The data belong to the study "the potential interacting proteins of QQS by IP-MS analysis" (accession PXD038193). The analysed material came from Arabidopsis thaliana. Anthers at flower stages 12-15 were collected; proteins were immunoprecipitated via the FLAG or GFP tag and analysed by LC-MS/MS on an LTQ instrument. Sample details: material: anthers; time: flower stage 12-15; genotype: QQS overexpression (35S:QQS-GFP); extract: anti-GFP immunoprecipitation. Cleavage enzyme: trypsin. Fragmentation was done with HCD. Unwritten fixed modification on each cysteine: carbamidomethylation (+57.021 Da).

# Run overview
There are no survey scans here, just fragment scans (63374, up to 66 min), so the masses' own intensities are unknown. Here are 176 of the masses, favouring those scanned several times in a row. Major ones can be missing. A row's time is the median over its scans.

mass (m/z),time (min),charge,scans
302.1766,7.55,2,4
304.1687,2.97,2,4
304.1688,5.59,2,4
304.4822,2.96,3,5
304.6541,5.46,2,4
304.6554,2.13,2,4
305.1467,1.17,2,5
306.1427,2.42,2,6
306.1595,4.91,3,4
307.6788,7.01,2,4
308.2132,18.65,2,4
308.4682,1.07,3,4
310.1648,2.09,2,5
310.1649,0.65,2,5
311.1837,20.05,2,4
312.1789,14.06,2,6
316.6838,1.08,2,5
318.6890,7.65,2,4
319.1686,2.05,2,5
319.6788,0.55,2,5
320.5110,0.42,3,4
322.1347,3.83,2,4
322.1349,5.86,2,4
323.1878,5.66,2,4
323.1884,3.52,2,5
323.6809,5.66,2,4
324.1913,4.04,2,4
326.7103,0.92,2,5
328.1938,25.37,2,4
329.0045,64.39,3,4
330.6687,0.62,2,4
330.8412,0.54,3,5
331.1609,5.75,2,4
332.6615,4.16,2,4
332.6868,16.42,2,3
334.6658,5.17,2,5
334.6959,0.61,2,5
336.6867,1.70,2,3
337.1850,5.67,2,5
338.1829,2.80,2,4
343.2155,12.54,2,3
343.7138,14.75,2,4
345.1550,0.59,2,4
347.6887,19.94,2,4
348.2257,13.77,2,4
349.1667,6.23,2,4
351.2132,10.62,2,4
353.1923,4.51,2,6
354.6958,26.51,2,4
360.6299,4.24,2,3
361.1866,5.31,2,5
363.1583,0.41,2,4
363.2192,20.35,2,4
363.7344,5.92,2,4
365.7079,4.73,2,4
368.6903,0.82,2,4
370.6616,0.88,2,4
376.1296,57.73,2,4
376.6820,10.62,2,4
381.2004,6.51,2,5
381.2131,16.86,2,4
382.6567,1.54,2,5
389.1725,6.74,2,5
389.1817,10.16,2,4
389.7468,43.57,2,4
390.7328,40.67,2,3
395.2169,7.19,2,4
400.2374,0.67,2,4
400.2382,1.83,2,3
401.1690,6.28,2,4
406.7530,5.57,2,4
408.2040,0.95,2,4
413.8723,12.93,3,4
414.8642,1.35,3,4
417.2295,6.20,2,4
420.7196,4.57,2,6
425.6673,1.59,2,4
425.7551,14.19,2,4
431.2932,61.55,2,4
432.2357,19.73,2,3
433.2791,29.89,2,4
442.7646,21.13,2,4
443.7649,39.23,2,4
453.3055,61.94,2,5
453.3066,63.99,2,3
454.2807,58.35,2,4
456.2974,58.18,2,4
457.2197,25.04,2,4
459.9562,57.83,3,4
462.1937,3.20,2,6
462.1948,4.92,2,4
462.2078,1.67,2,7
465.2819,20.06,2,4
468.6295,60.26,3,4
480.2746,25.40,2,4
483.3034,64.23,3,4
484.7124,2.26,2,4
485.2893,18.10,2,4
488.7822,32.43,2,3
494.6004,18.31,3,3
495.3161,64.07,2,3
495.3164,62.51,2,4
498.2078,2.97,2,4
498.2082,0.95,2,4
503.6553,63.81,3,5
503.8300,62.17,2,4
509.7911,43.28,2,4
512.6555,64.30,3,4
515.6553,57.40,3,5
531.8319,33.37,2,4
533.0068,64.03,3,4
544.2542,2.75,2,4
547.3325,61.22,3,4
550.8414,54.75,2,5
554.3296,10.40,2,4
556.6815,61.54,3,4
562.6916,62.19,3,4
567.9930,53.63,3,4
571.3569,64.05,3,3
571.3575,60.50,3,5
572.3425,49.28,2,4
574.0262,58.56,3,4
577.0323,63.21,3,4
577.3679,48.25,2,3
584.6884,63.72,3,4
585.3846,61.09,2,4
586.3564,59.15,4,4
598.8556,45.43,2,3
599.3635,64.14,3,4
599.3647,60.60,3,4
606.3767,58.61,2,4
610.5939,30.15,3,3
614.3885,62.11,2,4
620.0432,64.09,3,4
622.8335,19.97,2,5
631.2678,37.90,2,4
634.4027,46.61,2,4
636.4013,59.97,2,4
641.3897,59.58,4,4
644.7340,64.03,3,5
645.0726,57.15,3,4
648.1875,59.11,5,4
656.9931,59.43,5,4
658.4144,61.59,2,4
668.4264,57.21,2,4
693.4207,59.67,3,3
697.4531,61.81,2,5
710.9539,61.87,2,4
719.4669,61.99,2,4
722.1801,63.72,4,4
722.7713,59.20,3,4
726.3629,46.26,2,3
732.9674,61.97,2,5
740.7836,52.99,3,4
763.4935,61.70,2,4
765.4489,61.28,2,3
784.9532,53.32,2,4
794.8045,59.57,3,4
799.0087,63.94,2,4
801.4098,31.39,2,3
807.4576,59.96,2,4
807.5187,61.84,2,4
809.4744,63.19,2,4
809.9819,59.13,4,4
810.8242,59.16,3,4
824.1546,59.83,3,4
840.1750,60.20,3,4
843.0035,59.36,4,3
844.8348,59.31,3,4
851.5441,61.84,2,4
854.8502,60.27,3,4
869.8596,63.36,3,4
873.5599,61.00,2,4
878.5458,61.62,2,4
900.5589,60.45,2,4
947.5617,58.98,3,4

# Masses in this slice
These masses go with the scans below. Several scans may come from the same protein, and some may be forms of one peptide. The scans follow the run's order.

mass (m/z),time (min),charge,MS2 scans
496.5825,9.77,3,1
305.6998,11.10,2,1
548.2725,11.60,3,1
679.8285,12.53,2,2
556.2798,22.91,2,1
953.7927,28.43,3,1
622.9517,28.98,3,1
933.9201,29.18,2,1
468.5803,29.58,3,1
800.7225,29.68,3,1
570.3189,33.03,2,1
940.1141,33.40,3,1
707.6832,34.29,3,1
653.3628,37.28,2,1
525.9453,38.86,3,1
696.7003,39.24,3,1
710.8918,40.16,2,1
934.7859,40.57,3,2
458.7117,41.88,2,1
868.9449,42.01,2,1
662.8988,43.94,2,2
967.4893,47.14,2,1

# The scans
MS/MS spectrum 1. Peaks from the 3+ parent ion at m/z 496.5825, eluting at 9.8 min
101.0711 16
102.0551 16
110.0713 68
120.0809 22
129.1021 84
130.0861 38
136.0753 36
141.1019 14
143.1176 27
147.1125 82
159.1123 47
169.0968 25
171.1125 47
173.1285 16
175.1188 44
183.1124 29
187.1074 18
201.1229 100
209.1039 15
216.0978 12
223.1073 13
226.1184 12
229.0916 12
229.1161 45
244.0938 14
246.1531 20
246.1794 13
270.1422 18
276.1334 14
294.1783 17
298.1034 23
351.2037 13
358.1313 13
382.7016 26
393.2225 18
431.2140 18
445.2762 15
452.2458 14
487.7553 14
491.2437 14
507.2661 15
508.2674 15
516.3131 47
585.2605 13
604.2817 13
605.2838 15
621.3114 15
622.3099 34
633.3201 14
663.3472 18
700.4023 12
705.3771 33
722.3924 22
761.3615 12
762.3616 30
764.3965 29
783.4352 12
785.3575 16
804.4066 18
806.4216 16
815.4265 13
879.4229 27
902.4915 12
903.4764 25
Possible peptides:
1. LGGNENPTSN[Deamidated]DLKK, likely, 65%
2. another sequence or form, unlikely, 35%
Peak identities:
y1	147.1125
y6	705.3771
y7	806.4216
y8	903.4764
y8 2+	452.2458
b2	171.1125
b6	585.2605
y1-H2O	129.1021
y1-NH3	130.0861
a2	143.1176
immonium E	102.0551

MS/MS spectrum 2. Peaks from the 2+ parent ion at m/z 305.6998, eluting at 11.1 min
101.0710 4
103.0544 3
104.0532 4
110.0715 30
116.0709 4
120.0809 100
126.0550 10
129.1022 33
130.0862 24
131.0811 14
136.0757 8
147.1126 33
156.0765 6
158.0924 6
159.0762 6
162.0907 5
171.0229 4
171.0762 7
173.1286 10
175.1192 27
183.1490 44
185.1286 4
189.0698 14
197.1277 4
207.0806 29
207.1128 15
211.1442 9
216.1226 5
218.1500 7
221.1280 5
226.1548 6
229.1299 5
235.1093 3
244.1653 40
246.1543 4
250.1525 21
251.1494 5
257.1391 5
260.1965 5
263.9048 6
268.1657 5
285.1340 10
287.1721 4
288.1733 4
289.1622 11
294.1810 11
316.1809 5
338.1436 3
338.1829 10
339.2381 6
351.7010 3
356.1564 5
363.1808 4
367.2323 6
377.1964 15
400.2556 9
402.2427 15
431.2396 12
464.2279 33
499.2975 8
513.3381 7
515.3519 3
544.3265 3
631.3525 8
Possible peptides: no confident match

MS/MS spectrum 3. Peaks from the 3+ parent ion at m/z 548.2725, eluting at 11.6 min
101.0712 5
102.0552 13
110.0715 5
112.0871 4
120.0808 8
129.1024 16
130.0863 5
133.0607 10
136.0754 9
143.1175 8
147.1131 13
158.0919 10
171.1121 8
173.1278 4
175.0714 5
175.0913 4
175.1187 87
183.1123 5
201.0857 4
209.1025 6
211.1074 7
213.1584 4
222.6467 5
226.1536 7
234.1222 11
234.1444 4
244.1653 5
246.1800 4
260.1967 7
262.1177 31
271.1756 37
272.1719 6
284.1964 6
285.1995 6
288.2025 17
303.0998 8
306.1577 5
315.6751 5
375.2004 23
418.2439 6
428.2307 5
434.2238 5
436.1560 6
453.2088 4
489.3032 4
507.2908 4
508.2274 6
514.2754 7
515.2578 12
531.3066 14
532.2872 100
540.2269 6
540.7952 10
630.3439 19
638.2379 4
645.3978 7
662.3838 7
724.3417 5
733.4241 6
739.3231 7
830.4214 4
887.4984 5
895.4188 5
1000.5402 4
Possible peptides:
1. VAGGGGGGAASAAEPVAESK, probable, 90%
Peak identities:
y1	147.1131
y2	234.1444
y4	434.2238
y6	630.3439
y6 2+	315.6751
y8	830.4214
b2	171.1121
y1-H2O	129.1024
y1-NH3	130.0863
y4-NH3 2+	209.1025
b11-H2O	724.3417
a2	143.1175
immonium E	102.0552

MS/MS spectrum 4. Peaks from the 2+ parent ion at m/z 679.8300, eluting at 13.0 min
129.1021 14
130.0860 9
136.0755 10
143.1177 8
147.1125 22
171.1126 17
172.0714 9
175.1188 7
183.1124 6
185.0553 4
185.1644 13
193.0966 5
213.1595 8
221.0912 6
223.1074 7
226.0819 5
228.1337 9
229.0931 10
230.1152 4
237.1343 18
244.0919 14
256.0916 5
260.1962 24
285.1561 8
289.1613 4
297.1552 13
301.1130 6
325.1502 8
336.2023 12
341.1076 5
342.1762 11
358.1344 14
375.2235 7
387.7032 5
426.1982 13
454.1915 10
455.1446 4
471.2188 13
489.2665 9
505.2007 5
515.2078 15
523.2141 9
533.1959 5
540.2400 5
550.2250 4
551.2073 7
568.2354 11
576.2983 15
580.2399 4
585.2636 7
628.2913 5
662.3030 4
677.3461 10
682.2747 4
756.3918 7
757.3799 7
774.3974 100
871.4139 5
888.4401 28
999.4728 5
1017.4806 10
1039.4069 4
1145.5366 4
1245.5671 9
Possible peptides:
1. LGGNENPTSNDLK, confident, 99%
Peak identities:
y1	147.1125
y2	260.1962
y3	375.2235
y4	489.2665
y5	576.2983
y6	677.3461
y7	774.3974
y7 2+	387.7032
y8	888.4401
y9	1017.4806
y12	1245.5671
b2	171.1126
b3	228.1337
b4	342.1762
b5	471.2188
b6	585.2636
y1-H2O	129.1021
y1-NH3	130.0860
y7-H2O	756.3918
y8-NH3	871.4139
y9-H2O	999.4728
b4-NH3	325.1502
b5-NH3	454.1915
b6-NH3	568.2354
a2	143.1177
internal GN	172.0714
internal NE-H2O	226.0819
internal GGN	229.0931
internal NE	244.0919
internal GNE	301.1130
internal NEN	358.1344
internal PTSND	515.2078
internal PTSNDL	628.2913

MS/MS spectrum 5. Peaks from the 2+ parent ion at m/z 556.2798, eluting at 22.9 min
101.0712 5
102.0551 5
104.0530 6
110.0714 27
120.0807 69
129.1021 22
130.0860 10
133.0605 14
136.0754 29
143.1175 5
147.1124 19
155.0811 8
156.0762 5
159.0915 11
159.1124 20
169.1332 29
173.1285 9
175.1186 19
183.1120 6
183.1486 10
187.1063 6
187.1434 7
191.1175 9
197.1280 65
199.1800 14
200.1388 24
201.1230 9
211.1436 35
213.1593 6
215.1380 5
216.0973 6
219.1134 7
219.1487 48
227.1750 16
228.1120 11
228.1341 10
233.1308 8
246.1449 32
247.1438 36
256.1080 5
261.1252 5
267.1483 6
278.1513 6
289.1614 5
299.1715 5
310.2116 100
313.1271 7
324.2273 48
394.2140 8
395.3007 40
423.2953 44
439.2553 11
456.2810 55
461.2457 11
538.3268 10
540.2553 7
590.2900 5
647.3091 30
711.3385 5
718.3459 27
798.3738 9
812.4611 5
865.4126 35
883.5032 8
Possible peptides:
1. VFFAGEATNR, confident, 99%
Peak identities:
y1	175.1186
y2	289.1614
y4	461.2457
y5	590.2900
y6	647.3091
y7	718.3459
y8	865.4126
b2	247.1438
b3	394.2140
a2	219.1487
immonium E	102.0551
immonium F	120.0807

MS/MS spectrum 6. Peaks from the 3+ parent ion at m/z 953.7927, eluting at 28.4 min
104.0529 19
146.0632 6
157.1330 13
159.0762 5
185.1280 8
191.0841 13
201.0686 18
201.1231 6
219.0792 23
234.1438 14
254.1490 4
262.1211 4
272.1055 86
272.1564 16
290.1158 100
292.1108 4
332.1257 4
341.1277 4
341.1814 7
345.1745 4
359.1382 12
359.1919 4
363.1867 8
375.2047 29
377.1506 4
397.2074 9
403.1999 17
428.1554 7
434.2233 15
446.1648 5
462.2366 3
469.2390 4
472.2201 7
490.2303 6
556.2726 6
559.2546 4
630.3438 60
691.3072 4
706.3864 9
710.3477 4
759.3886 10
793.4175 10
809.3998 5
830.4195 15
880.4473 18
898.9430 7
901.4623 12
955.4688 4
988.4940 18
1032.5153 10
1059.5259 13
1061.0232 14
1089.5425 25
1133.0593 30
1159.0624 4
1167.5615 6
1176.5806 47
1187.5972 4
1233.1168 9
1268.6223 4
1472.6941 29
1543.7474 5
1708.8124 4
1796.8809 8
Possible peptides:
1. MSALSSGGPAVAMVAGGGGGGGAASAAEPVAESK, probable, 90%
Peak identities:
y2	234.1438
y3	363.1867
y4	434.2233
y6	630.3438
y7	759.3886
y8	830.4195
y9	901.4623
y10	988.4940
y11	1059.5259
y13	1187.5972
y18	1472.6941
b2	219.0792
b3	290.1158
b4	403.1999
b5	490.2303
b8	691.3072
y3-H2O	345.1745
y28-H2O 2+	1133.0593
b2-H2O	201.0686
b3-H2O	272.1055
b5-H2O	472.2201
b6-H2O	559.2546
a2	191.0841
a3	262.1211
a4	375.2047
a5	462.2366
internal AL-CO	157.1330
internal SA	159.0762
internal AL	185.1280
internal LS	201.1231
internal SALS	359.1919
internal AEPV	397.2074
immonium M	104.0529

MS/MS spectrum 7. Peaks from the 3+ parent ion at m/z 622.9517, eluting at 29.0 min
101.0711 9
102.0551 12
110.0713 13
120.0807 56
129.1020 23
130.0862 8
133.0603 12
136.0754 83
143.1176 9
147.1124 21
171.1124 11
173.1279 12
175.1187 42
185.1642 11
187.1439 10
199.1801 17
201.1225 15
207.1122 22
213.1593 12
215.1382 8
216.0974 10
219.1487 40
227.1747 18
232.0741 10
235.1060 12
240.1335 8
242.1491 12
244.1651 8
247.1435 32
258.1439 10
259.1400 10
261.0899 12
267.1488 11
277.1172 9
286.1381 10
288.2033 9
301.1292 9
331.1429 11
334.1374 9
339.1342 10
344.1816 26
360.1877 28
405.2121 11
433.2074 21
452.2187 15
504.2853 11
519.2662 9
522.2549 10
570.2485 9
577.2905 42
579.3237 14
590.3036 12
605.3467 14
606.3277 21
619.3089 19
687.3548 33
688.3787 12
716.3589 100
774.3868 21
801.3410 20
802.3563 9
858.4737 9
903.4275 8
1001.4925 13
Possible peptides:
1. YHSNADLYESPAASWR, confident, 99%
Peak identities:
y1	175.1187
y4	519.2662
y5	590.3036
y6	687.3548
y6 2+	344.1816
y7	774.3868
y8	903.4275
y8 2+	452.2187
b2	301.1292
internal PAA	240.1335
immonium E	102.0551
immonium H	110.0713
immonium Y	136.0754

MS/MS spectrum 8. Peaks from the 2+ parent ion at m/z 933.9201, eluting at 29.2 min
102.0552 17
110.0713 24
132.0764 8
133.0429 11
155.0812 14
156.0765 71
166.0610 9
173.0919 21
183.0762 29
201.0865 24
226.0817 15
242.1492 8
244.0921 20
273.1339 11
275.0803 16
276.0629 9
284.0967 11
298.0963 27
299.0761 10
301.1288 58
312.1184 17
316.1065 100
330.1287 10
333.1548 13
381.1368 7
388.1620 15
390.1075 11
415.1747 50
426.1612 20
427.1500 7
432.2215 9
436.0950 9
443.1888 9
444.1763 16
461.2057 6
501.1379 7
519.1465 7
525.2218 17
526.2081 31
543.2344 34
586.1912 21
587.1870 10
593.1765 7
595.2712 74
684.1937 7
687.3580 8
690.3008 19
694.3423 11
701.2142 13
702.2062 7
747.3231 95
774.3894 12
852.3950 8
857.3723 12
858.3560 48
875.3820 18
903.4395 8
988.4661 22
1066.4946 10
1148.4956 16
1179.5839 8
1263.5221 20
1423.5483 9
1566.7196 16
Same neutral mass as scan 7, at another charge and at about the same time. Shared peaks include that scan's b2, y6, y7 and y8.
Possible peptides:
1. YHSNADLYESPAASWR, probable, 90%
Peak identities:
y6	687.3580
y7	774.3894
y8	903.4395
y9	1066.4946
y10	1179.5839
y14	1566.7196
y15 2+	852.3950
b2	301.1288
b3	388.1620
a2	273.1339
immonium E	102.0552
immonium H	110.0713

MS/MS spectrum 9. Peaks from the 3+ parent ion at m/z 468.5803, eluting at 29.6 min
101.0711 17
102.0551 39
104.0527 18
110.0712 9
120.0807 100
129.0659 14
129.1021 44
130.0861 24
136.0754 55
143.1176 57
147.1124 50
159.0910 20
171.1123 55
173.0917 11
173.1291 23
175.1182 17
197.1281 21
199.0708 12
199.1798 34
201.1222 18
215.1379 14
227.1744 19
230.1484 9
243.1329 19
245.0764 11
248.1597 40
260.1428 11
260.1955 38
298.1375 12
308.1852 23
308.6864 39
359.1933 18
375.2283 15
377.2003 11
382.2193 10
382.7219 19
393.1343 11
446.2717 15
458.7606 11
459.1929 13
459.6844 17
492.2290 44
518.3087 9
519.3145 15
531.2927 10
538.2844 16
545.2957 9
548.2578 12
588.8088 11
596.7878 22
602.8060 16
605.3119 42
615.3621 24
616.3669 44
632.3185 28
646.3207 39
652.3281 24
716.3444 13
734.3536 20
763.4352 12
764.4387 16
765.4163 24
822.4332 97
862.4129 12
Possible peptides:
1. ILESVGAEIDETK, confident, 99%
Peak identities:
y1	147.1124
y2	248.1597
y3	377.2003
y4	492.2290
y5	605.3119
y6	734.3536
y8	862.4129
b2	227.1744
y1-H2O	129.1021
y1-NH3	130.0861
y2-H2O	230.1484
y3-H2O	359.1933
y6-H2O	716.3444
a2	199.1798
immonium E	102.0551

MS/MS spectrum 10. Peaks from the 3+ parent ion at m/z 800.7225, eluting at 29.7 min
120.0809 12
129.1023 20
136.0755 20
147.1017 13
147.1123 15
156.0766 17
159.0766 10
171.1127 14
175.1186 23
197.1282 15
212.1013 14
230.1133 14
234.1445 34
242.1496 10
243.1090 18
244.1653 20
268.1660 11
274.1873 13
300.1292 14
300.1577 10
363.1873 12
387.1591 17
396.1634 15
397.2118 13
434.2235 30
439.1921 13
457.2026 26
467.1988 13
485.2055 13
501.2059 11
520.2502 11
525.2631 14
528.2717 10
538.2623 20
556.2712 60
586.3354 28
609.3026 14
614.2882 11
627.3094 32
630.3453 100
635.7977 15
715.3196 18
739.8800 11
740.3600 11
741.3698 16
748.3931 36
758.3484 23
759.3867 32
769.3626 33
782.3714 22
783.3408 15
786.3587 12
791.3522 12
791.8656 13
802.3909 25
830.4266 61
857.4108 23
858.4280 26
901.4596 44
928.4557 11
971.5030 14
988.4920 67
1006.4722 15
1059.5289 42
Against scan 3, the neutral mass is about 757.35 Da heavier. Shared peaks include scan 3's y1, y2, y4, y6 and y8. Shifted by that mass: that scan's b2 to 928.4557 (b11 here).
Possible peptides:
1. SSGGPAVAMVAGGGGGGAASAAEPVAESK, confident, 99%
Peak identities:
y1	147.1123
y2	234.1445
y3	363.1873
y4	434.2235
y6	630.3453
y7	759.3867
y8	830.4266
y9	901.4596
y10	988.4920
y11	1059.5289
b6	457.2026
b7	556.2712
b8	627.3094
b9	758.3484
b10	857.4108
b11	928.4557
y1-H2O	129.1023
y7-H2O	741.3698
b6-H2O	439.1921
b7-H2O	538.2623
b8-H2O	609.3026
internal AS	159.0766
internal AV	171.1127
internal PV	197.1282
internal GGP	212.1013
internal AAS	230.1133
internal AVA	242.1496
internal AGGG	243.1090
internal PAV	268.1660

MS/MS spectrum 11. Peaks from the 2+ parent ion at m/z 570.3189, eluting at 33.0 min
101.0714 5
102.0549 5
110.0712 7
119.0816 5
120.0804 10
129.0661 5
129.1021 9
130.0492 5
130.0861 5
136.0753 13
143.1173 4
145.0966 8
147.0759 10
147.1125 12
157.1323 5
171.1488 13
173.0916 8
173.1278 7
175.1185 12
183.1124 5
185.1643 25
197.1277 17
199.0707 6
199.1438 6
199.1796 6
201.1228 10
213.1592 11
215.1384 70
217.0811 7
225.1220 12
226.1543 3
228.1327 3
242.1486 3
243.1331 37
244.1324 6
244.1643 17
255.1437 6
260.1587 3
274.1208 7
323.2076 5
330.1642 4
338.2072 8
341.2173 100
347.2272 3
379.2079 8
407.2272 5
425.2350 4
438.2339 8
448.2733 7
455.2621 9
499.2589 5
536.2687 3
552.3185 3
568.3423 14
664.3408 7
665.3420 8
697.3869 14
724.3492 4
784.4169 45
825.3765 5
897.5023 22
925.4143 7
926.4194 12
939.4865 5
Possible peptides:
1. ELLSELNPPK, confident, 99%
Peak identities:
y1	147.1125
y2	244.1643
y3	341.2173
y4	455.2621
y5	568.3423
y6	697.3869
y7	784.4169
y8	897.5023
b2	243.1331
y1-H2O	129.1021
y1-NH3	130.0861
y2-H2O	226.1543
y3-H2O	323.2076
y4-NH3	438.2339
b2-H2O	225.1220
b3-H2O	338.2072
b4-H2O	425.2350
a1	102.0549
a2	215.1384
internal LS-CO	173.1278
internal LS-H2O	183.1124
internal SE-H2O	199.0707
internal LS	201.1228
internal SE	217.0811
internal LN	228.1327
internal LSE	330.1642

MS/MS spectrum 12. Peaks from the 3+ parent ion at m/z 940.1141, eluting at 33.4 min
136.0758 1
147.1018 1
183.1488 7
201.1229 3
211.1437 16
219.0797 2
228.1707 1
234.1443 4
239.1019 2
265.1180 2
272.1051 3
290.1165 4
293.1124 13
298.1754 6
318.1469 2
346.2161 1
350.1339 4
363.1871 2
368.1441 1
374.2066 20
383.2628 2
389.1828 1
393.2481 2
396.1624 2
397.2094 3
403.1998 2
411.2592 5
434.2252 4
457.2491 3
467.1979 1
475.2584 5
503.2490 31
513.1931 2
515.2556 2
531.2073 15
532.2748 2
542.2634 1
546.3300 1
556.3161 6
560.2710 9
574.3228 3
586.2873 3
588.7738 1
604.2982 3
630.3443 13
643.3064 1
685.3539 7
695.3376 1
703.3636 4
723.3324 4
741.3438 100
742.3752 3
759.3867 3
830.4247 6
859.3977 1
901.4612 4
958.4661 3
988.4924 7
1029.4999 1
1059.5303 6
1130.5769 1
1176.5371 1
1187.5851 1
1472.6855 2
Against scan 10, the neutral mass is about 418.17 Da heavier. Recurring here: scan 10's y3, y4, y6, y7, y8, y9, y10 and y11. Moved by the same mass: that scan's b9 to 1176.5371 (b13 here).
Possible peptides:
1. MSALSSGGPAVAM[Oxidation]VAGGGGGGAASAAEPVAESK, confident, 99%
Peak identities:
y2	234.1443
y3	363.1871
y4	434.2252
y6	630.3443
y7	759.3867
y8	830.4247
y9	901.4612
y10	988.4924
y11	1059.5303
y12	1130.5769
y13	1187.5851
y18	1472.6855
b2	219.0797
b3	290.1165
b4	403.1998
b10	859.3977
b11	958.4661
b12	1029.4999
b13	1176.5371
b3-H2O	272.1051

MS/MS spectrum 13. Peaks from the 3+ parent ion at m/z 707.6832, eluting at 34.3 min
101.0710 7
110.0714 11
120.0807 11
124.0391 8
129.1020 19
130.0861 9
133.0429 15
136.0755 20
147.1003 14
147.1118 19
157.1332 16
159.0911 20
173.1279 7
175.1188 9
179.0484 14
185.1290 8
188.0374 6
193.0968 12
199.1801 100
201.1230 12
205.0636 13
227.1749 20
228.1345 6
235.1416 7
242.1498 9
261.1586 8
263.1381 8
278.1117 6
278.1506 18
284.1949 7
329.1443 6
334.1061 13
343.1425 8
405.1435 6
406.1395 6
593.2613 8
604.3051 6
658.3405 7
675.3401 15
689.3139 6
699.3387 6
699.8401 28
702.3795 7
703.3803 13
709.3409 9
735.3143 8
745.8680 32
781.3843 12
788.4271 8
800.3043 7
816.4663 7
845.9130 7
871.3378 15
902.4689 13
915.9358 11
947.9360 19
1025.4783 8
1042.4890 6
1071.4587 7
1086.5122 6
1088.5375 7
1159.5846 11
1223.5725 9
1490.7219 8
Possible peptides: no peptide assigned

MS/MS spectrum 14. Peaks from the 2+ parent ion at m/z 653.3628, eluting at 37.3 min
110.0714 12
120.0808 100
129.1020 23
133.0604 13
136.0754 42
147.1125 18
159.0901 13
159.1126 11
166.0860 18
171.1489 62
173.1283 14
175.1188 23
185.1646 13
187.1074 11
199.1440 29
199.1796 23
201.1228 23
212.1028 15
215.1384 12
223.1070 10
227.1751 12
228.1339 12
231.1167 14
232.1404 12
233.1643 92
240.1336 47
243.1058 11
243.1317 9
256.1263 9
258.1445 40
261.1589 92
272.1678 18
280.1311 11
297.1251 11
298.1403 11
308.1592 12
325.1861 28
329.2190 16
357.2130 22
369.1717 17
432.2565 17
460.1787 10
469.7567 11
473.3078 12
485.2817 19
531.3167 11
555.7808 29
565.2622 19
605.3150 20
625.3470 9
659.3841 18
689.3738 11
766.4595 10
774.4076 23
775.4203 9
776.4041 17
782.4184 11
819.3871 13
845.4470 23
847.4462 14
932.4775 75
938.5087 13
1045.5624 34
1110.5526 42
Possible peptides:
1. LFISADQVTVGR, confident, 99%
Peak identities:
y1	175.1188
y2	232.1404
y4	432.2565
y6	659.3841
y7	774.4076
y8	845.4470
y9	932.4775
y10	1045.5624
b2	261.1589
a2	233.1643
internal TVG-H2O	240.1336
internal TVG	258.1445
internal VTVG	357.2130
immonium F	120.0808

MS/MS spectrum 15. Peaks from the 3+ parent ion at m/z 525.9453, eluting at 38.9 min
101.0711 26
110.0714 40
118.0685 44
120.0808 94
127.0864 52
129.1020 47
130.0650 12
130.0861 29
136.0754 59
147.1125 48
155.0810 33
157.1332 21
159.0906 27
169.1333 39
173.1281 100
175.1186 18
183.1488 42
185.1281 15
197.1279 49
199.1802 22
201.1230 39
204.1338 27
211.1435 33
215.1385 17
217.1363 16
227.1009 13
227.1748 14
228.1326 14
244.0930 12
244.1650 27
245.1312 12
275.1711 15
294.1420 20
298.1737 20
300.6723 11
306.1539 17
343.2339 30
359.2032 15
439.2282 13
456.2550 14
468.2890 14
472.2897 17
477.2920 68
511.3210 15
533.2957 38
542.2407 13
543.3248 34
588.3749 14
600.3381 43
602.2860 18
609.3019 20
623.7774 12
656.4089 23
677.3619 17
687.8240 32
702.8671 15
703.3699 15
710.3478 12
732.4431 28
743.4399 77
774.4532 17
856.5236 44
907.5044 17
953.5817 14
Possible peptides:
1. GPQDLPGHWLVTGAK, confident, 99%
Peak identities:
y1	147.1125
y3	275.1711
y6	588.3749
y7	774.4532
y8 2+	456.2550
y10 2+	533.2957
b2	155.0810
y1-H2O	129.1020
y1-NH3	130.0861
y2-NH3	201.1230
y13-NH3 2+	702.8671
a2	127.0864
immonium Q	101.0711
immonium H	110.0714
immonium W	159.0906
y13-NH3 2+ 13C	703.3699
Likely interfering peptide: VPLSLALSPR (2+, m/z 526.83): y1 175.1186, b2 197.1279, y3 359.2032, y4 472.2897, y5 543.3248, y6 656.4089, y7 743.4399, y8 856.5236, y9 953.5817

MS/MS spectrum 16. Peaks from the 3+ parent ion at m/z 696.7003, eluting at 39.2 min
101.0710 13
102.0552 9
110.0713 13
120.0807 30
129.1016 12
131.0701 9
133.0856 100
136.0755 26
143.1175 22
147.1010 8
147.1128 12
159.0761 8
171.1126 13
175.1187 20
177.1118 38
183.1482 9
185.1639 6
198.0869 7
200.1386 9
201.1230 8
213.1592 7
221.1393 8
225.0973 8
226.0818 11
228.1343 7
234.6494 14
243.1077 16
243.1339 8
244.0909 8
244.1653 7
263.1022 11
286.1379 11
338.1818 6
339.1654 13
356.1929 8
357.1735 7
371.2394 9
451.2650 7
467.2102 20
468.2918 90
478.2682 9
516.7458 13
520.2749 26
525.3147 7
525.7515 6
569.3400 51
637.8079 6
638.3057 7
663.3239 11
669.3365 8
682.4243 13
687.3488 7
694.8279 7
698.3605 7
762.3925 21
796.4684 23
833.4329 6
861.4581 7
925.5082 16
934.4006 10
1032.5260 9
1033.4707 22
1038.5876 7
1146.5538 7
Possible peptides:
1. QNLAGQHSDVLENLTPPVR, confident, 99%
Peak identities:
y1	175.1187
y3	371.2394
y4	468.2918
y4 2+	234.6494
y5	569.3400
y6	682.4243
y7	796.4684
y8	925.5082
y9	1038.5876
b2	243.1077
b3	356.1929
b10 2+	525.7515
y4-NH3	451.2650
b2-H2O	225.0973
b2-NH3	226.0818
b3-H2O	338.1818
b3-NH3	339.1654
b9-NH3	934.4006
b9-H2O 2+	467.2102
b10-NH3	1033.4707
b10-H2O 2+	516.7458
b11-NH3	1146.5538
b12-H2O 2+	637.8079
b12-NH3 2+	638.3057
b13-H2O 2+	694.8279
a1	101.0710
internal VL-CO	185.1639
internal NL-CO	200.1386
internal VL	213.1592
internal NL	228.1343
internal LE	243.1339
internal EN	244.0909
internal LEN	357.1735
immonium E	102.0552
immonium H	110.0713

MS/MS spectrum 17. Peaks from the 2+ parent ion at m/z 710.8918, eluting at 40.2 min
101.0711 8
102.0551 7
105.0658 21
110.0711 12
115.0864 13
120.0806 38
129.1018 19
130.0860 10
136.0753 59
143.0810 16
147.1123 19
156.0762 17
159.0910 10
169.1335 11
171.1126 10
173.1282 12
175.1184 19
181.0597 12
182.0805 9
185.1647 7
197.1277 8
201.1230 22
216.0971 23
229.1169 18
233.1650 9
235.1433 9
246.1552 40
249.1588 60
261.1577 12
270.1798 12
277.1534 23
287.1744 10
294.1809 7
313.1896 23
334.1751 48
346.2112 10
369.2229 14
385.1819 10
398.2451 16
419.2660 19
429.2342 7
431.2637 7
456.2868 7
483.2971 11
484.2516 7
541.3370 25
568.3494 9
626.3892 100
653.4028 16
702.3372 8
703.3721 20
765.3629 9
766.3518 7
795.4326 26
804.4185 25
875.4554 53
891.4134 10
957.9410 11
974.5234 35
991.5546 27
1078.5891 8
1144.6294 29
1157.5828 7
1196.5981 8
Possible peptides:
1. YIGLVATGITADAR, confident, 99%
Peak identities:
y1	175.1184
y2	246.1552
y7	703.3721
y8	804.4185
y9	875.4554
y10	974.5234
y12	1144.6294
b2	277.1534
b3	334.1751
a2	249.1588
internal GLV	270.1798
immonium Y	136.0753

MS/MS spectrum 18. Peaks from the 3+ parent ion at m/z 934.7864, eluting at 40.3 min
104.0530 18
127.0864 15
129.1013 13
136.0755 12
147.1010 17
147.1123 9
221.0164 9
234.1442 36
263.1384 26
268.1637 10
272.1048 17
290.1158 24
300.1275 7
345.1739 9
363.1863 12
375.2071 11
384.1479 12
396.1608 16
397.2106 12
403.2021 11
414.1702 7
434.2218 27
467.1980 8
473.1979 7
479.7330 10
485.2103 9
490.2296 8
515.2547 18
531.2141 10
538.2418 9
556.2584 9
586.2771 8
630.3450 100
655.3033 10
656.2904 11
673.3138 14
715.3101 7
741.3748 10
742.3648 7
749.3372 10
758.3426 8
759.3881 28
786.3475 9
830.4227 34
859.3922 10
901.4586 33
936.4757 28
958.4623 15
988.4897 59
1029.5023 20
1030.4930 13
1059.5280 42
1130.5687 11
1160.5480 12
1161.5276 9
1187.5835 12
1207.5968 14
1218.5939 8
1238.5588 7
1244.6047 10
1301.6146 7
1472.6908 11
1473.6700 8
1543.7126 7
Compared with scan 12, the neutral mass is about 15.98 Da lighter. The peaks in common include that scan's y7, y8, y9, y10, y11, y12, y13 and y18. Moved by the same mass: scan 12's b13 to 1160.5480.
Possible peptides:
1. MSALSSGGPAVAMVAGGGGGGAASAAEPVAESK, confident, 99%
Peak identities:
y1	147.1123
y2	234.1442
y3	363.1863
y4	434.2218
y6	630.3450
y7	759.3881
y8	830.4227
y9	901.4586
y10	988.4897
y11	1059.5280
y12	1130.5687
y13	1187.5835
y14	1244.6047
y15	1301.6146
y18	1472.6908
y19	1543.7126
b3	290.1158
b4	403.2021
b5	490.2296
b10	859.3922
b11	958.4623
b12	1029.5023
b13	1160.5480
y1-H2O	129.1013
y3-H2O	345.1739
y7-H2O	741.3748
y7-NH3	742.3648
b3-H2O	272.1048
a4	375.2071
internal PAV	268.1637
immonium M	104.0530

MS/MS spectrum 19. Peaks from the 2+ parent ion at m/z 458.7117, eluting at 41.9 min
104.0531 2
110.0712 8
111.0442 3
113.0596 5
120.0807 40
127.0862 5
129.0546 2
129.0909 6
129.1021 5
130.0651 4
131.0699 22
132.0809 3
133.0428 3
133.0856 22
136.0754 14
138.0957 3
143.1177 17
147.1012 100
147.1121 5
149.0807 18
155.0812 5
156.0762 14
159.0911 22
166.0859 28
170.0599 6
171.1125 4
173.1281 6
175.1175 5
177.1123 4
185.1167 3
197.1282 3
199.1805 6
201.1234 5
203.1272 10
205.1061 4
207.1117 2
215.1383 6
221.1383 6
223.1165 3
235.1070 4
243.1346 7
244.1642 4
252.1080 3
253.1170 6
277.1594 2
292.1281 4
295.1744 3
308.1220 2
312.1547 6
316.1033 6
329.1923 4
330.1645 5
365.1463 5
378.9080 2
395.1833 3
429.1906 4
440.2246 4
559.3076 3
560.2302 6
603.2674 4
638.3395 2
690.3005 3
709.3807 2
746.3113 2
Possible peptides:
1. GLWMLCH, likely, 75%
2. another sequence or form, unlikely, 25%
Peak identities:
y1	156.0762
y2	316.1033
y3	429.1906
y4	560.2302
y5	746.3113
b2	171.1125
a2	143.1177
a3	329.1923
immonium M	104.0531
immonium H	110.0712
immonium C(cam)	133.0428
immonium W	159.0911

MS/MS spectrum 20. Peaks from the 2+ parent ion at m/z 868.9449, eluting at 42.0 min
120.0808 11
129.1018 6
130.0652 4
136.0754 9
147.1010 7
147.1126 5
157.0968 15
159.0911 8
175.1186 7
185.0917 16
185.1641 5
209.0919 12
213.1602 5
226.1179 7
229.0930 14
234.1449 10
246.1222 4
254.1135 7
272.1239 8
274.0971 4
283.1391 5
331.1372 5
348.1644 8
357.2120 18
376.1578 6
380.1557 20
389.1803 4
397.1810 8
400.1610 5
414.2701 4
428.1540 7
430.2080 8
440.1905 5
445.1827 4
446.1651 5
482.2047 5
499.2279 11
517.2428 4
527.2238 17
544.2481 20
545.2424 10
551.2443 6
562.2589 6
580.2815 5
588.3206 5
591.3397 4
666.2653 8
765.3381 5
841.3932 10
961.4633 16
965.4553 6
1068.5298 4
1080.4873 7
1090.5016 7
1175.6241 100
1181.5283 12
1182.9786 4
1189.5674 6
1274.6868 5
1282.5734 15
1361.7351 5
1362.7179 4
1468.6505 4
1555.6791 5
Possible peptides:
1. GGNFSVPSSEALTTTLR, probable, 90%
Peak identities:
y1	175.1186
y5	591.3397
y11	1175.6241
y11 2+	588.3206
y12	1274.6868
y13	1361.7351
b3	229.0930
b4	376.1578
b6	562.2589
b5-H2O	445.1827
b5-NH3	446.1651
b6-H2O	544.2481
b6-NH3	545.2424
a4	348.1644
internal PSS-H2O	254.1135
internal PSS	272.1239
immonium F	120.0808

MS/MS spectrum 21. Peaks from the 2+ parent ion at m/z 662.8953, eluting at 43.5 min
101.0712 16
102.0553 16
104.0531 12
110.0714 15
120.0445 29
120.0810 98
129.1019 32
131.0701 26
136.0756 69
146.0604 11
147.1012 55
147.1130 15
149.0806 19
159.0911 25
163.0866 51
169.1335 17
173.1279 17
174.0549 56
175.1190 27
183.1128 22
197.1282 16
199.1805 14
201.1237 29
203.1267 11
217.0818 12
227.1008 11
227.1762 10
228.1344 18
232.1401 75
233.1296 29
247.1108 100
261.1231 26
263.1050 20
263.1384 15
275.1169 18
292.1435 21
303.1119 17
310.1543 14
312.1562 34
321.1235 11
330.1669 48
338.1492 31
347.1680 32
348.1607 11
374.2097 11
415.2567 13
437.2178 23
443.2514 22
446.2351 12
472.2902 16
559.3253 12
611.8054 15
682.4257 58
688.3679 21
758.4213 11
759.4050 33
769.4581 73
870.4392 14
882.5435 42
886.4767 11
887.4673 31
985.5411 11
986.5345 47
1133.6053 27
Possible peptides:
1. LSEILSPIPTVR, confident, 99%
Peak identities:
y1	175.1190
y4	472.2902
y6	682.4257
y7	769.4581
y8	882.5435
b2	201.1237
b3	330.1669
b4	443.2514
b2-H2O	183.1128
b3-H2O	312.1562
a2	173.1279
a4	415.2567
immonium E	102.0553

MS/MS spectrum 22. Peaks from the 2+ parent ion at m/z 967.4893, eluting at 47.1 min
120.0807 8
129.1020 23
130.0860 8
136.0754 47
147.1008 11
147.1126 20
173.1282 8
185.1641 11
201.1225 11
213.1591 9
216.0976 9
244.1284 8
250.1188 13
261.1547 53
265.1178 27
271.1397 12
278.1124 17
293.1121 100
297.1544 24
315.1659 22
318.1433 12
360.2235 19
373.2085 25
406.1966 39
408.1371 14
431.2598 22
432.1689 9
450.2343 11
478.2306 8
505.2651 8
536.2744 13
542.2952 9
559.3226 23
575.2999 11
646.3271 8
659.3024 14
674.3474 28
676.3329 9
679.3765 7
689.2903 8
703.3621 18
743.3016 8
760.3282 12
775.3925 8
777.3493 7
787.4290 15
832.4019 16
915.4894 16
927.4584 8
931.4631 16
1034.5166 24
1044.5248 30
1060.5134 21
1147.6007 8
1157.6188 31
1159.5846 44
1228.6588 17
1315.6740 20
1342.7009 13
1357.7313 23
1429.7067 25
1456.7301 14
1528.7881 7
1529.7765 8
Possible peptides:
1. YEIVNGVVEVEGAAEEVK, confident, 99%
Peak identities:
y1	147.1126
y5	575.2999
y7	703.3621
y8	832.4019
y9	931.4631
y10	1060.5134
y11	1159.5846
y13	1315.6740
y14	1429.7067
y15	1528.7881
b2	293.1121
b3	406.1966
b4	505.2651
b6	676.3329
b7	775.3925
y1-H2O	129.1020
y1-NH3	130.0860
b6-NH3	659.3024
a2	265.1178
internal VNG	271.1397
immonium Y	136.0754

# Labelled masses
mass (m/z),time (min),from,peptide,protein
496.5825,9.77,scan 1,LGGNENPTSN[Deamidated]DLKK (uncertain),"RPP2C, if the peptide is right"
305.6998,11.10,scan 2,no label,-
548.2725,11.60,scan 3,VAGGGGGGAASAAEPVAESK,RPP2C
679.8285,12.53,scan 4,LGGNENPTSNDLK,RPP2C
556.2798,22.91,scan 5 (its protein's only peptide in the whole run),VFFAGEATNR,LDL1 (rests on one peptide)
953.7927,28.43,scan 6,MSALSSGGPAVAMVAGGGGGGGAASAAEPVAESK,a variant or close relative of RPP2C
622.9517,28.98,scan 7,YHSNADLYESPAASWR,GSL-OH
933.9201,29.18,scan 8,YHSNADLYESPAASWR,GSL-OH
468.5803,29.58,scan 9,ILESVGAEIDETK,RPP2C
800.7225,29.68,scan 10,SSGGPAVAMVAGGGGGGAASAAEPVAESK,RPP2C
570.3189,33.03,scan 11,ELLSELNPPK,GSL-OH
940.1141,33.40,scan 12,MSALSSGGPAVAM[Oxidation]VAGGGGGGAASAAEPVAESK,RPP2C
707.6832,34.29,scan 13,no label,-
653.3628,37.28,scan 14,LFISADQVTVGR,CAD1
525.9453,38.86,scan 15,GPQDLPGHWLVTGAK,CAD1
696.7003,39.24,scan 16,QNLAGQHSDVLENLTPPVR,NAP1;2
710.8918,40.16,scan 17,YIGLVATGITADAR,PAA1
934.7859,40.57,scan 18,MSALSSGGPAVAMVAGGGGGGAASAAEPVAESK,RPP2C
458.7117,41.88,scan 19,GLWMLCH (uncertain),"GSL-OH, if the peptide is right"
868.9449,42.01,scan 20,GGNFSVPSSEALTTTLR,CAD1
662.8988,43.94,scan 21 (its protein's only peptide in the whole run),LSEILSPIPTVR,GPAT5 (rests on one peptide)
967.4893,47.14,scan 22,YEIVNGVVEVEGAAEEVK,NAP1;2

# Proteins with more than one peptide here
- Scans 3, 4, 6, 9, 10, 12 and 18: 6 peptides of Large ribosomal subunit protein P2x (RPP2C, Q9LH85) or of its close relatives. Scan 1 may belong here too.
- Scans 7, 8 and 11: 2 peptides of Probable 2-oxoacid dependent dioxygenase (GSL-OH, Q9SKK4). These scans cover residues 131-146 and 322-331 of its 359 residues. Scan 19 may belong here too.
- Scans 14, 15 and 20: 3 peptides of MACPF domain-containing protein CAD1 (CAD1, Q9C7N2). These scans cover residues 6-22, 348-359 and 528-542 of its 561 residues.
- Scans 16 and 22: 2 peptides of Nucleosome assembly protein 1;2 (NAP1;2, Q9ZUP3). These scans cover residues 34-52 and 95-112 of its 379 residues.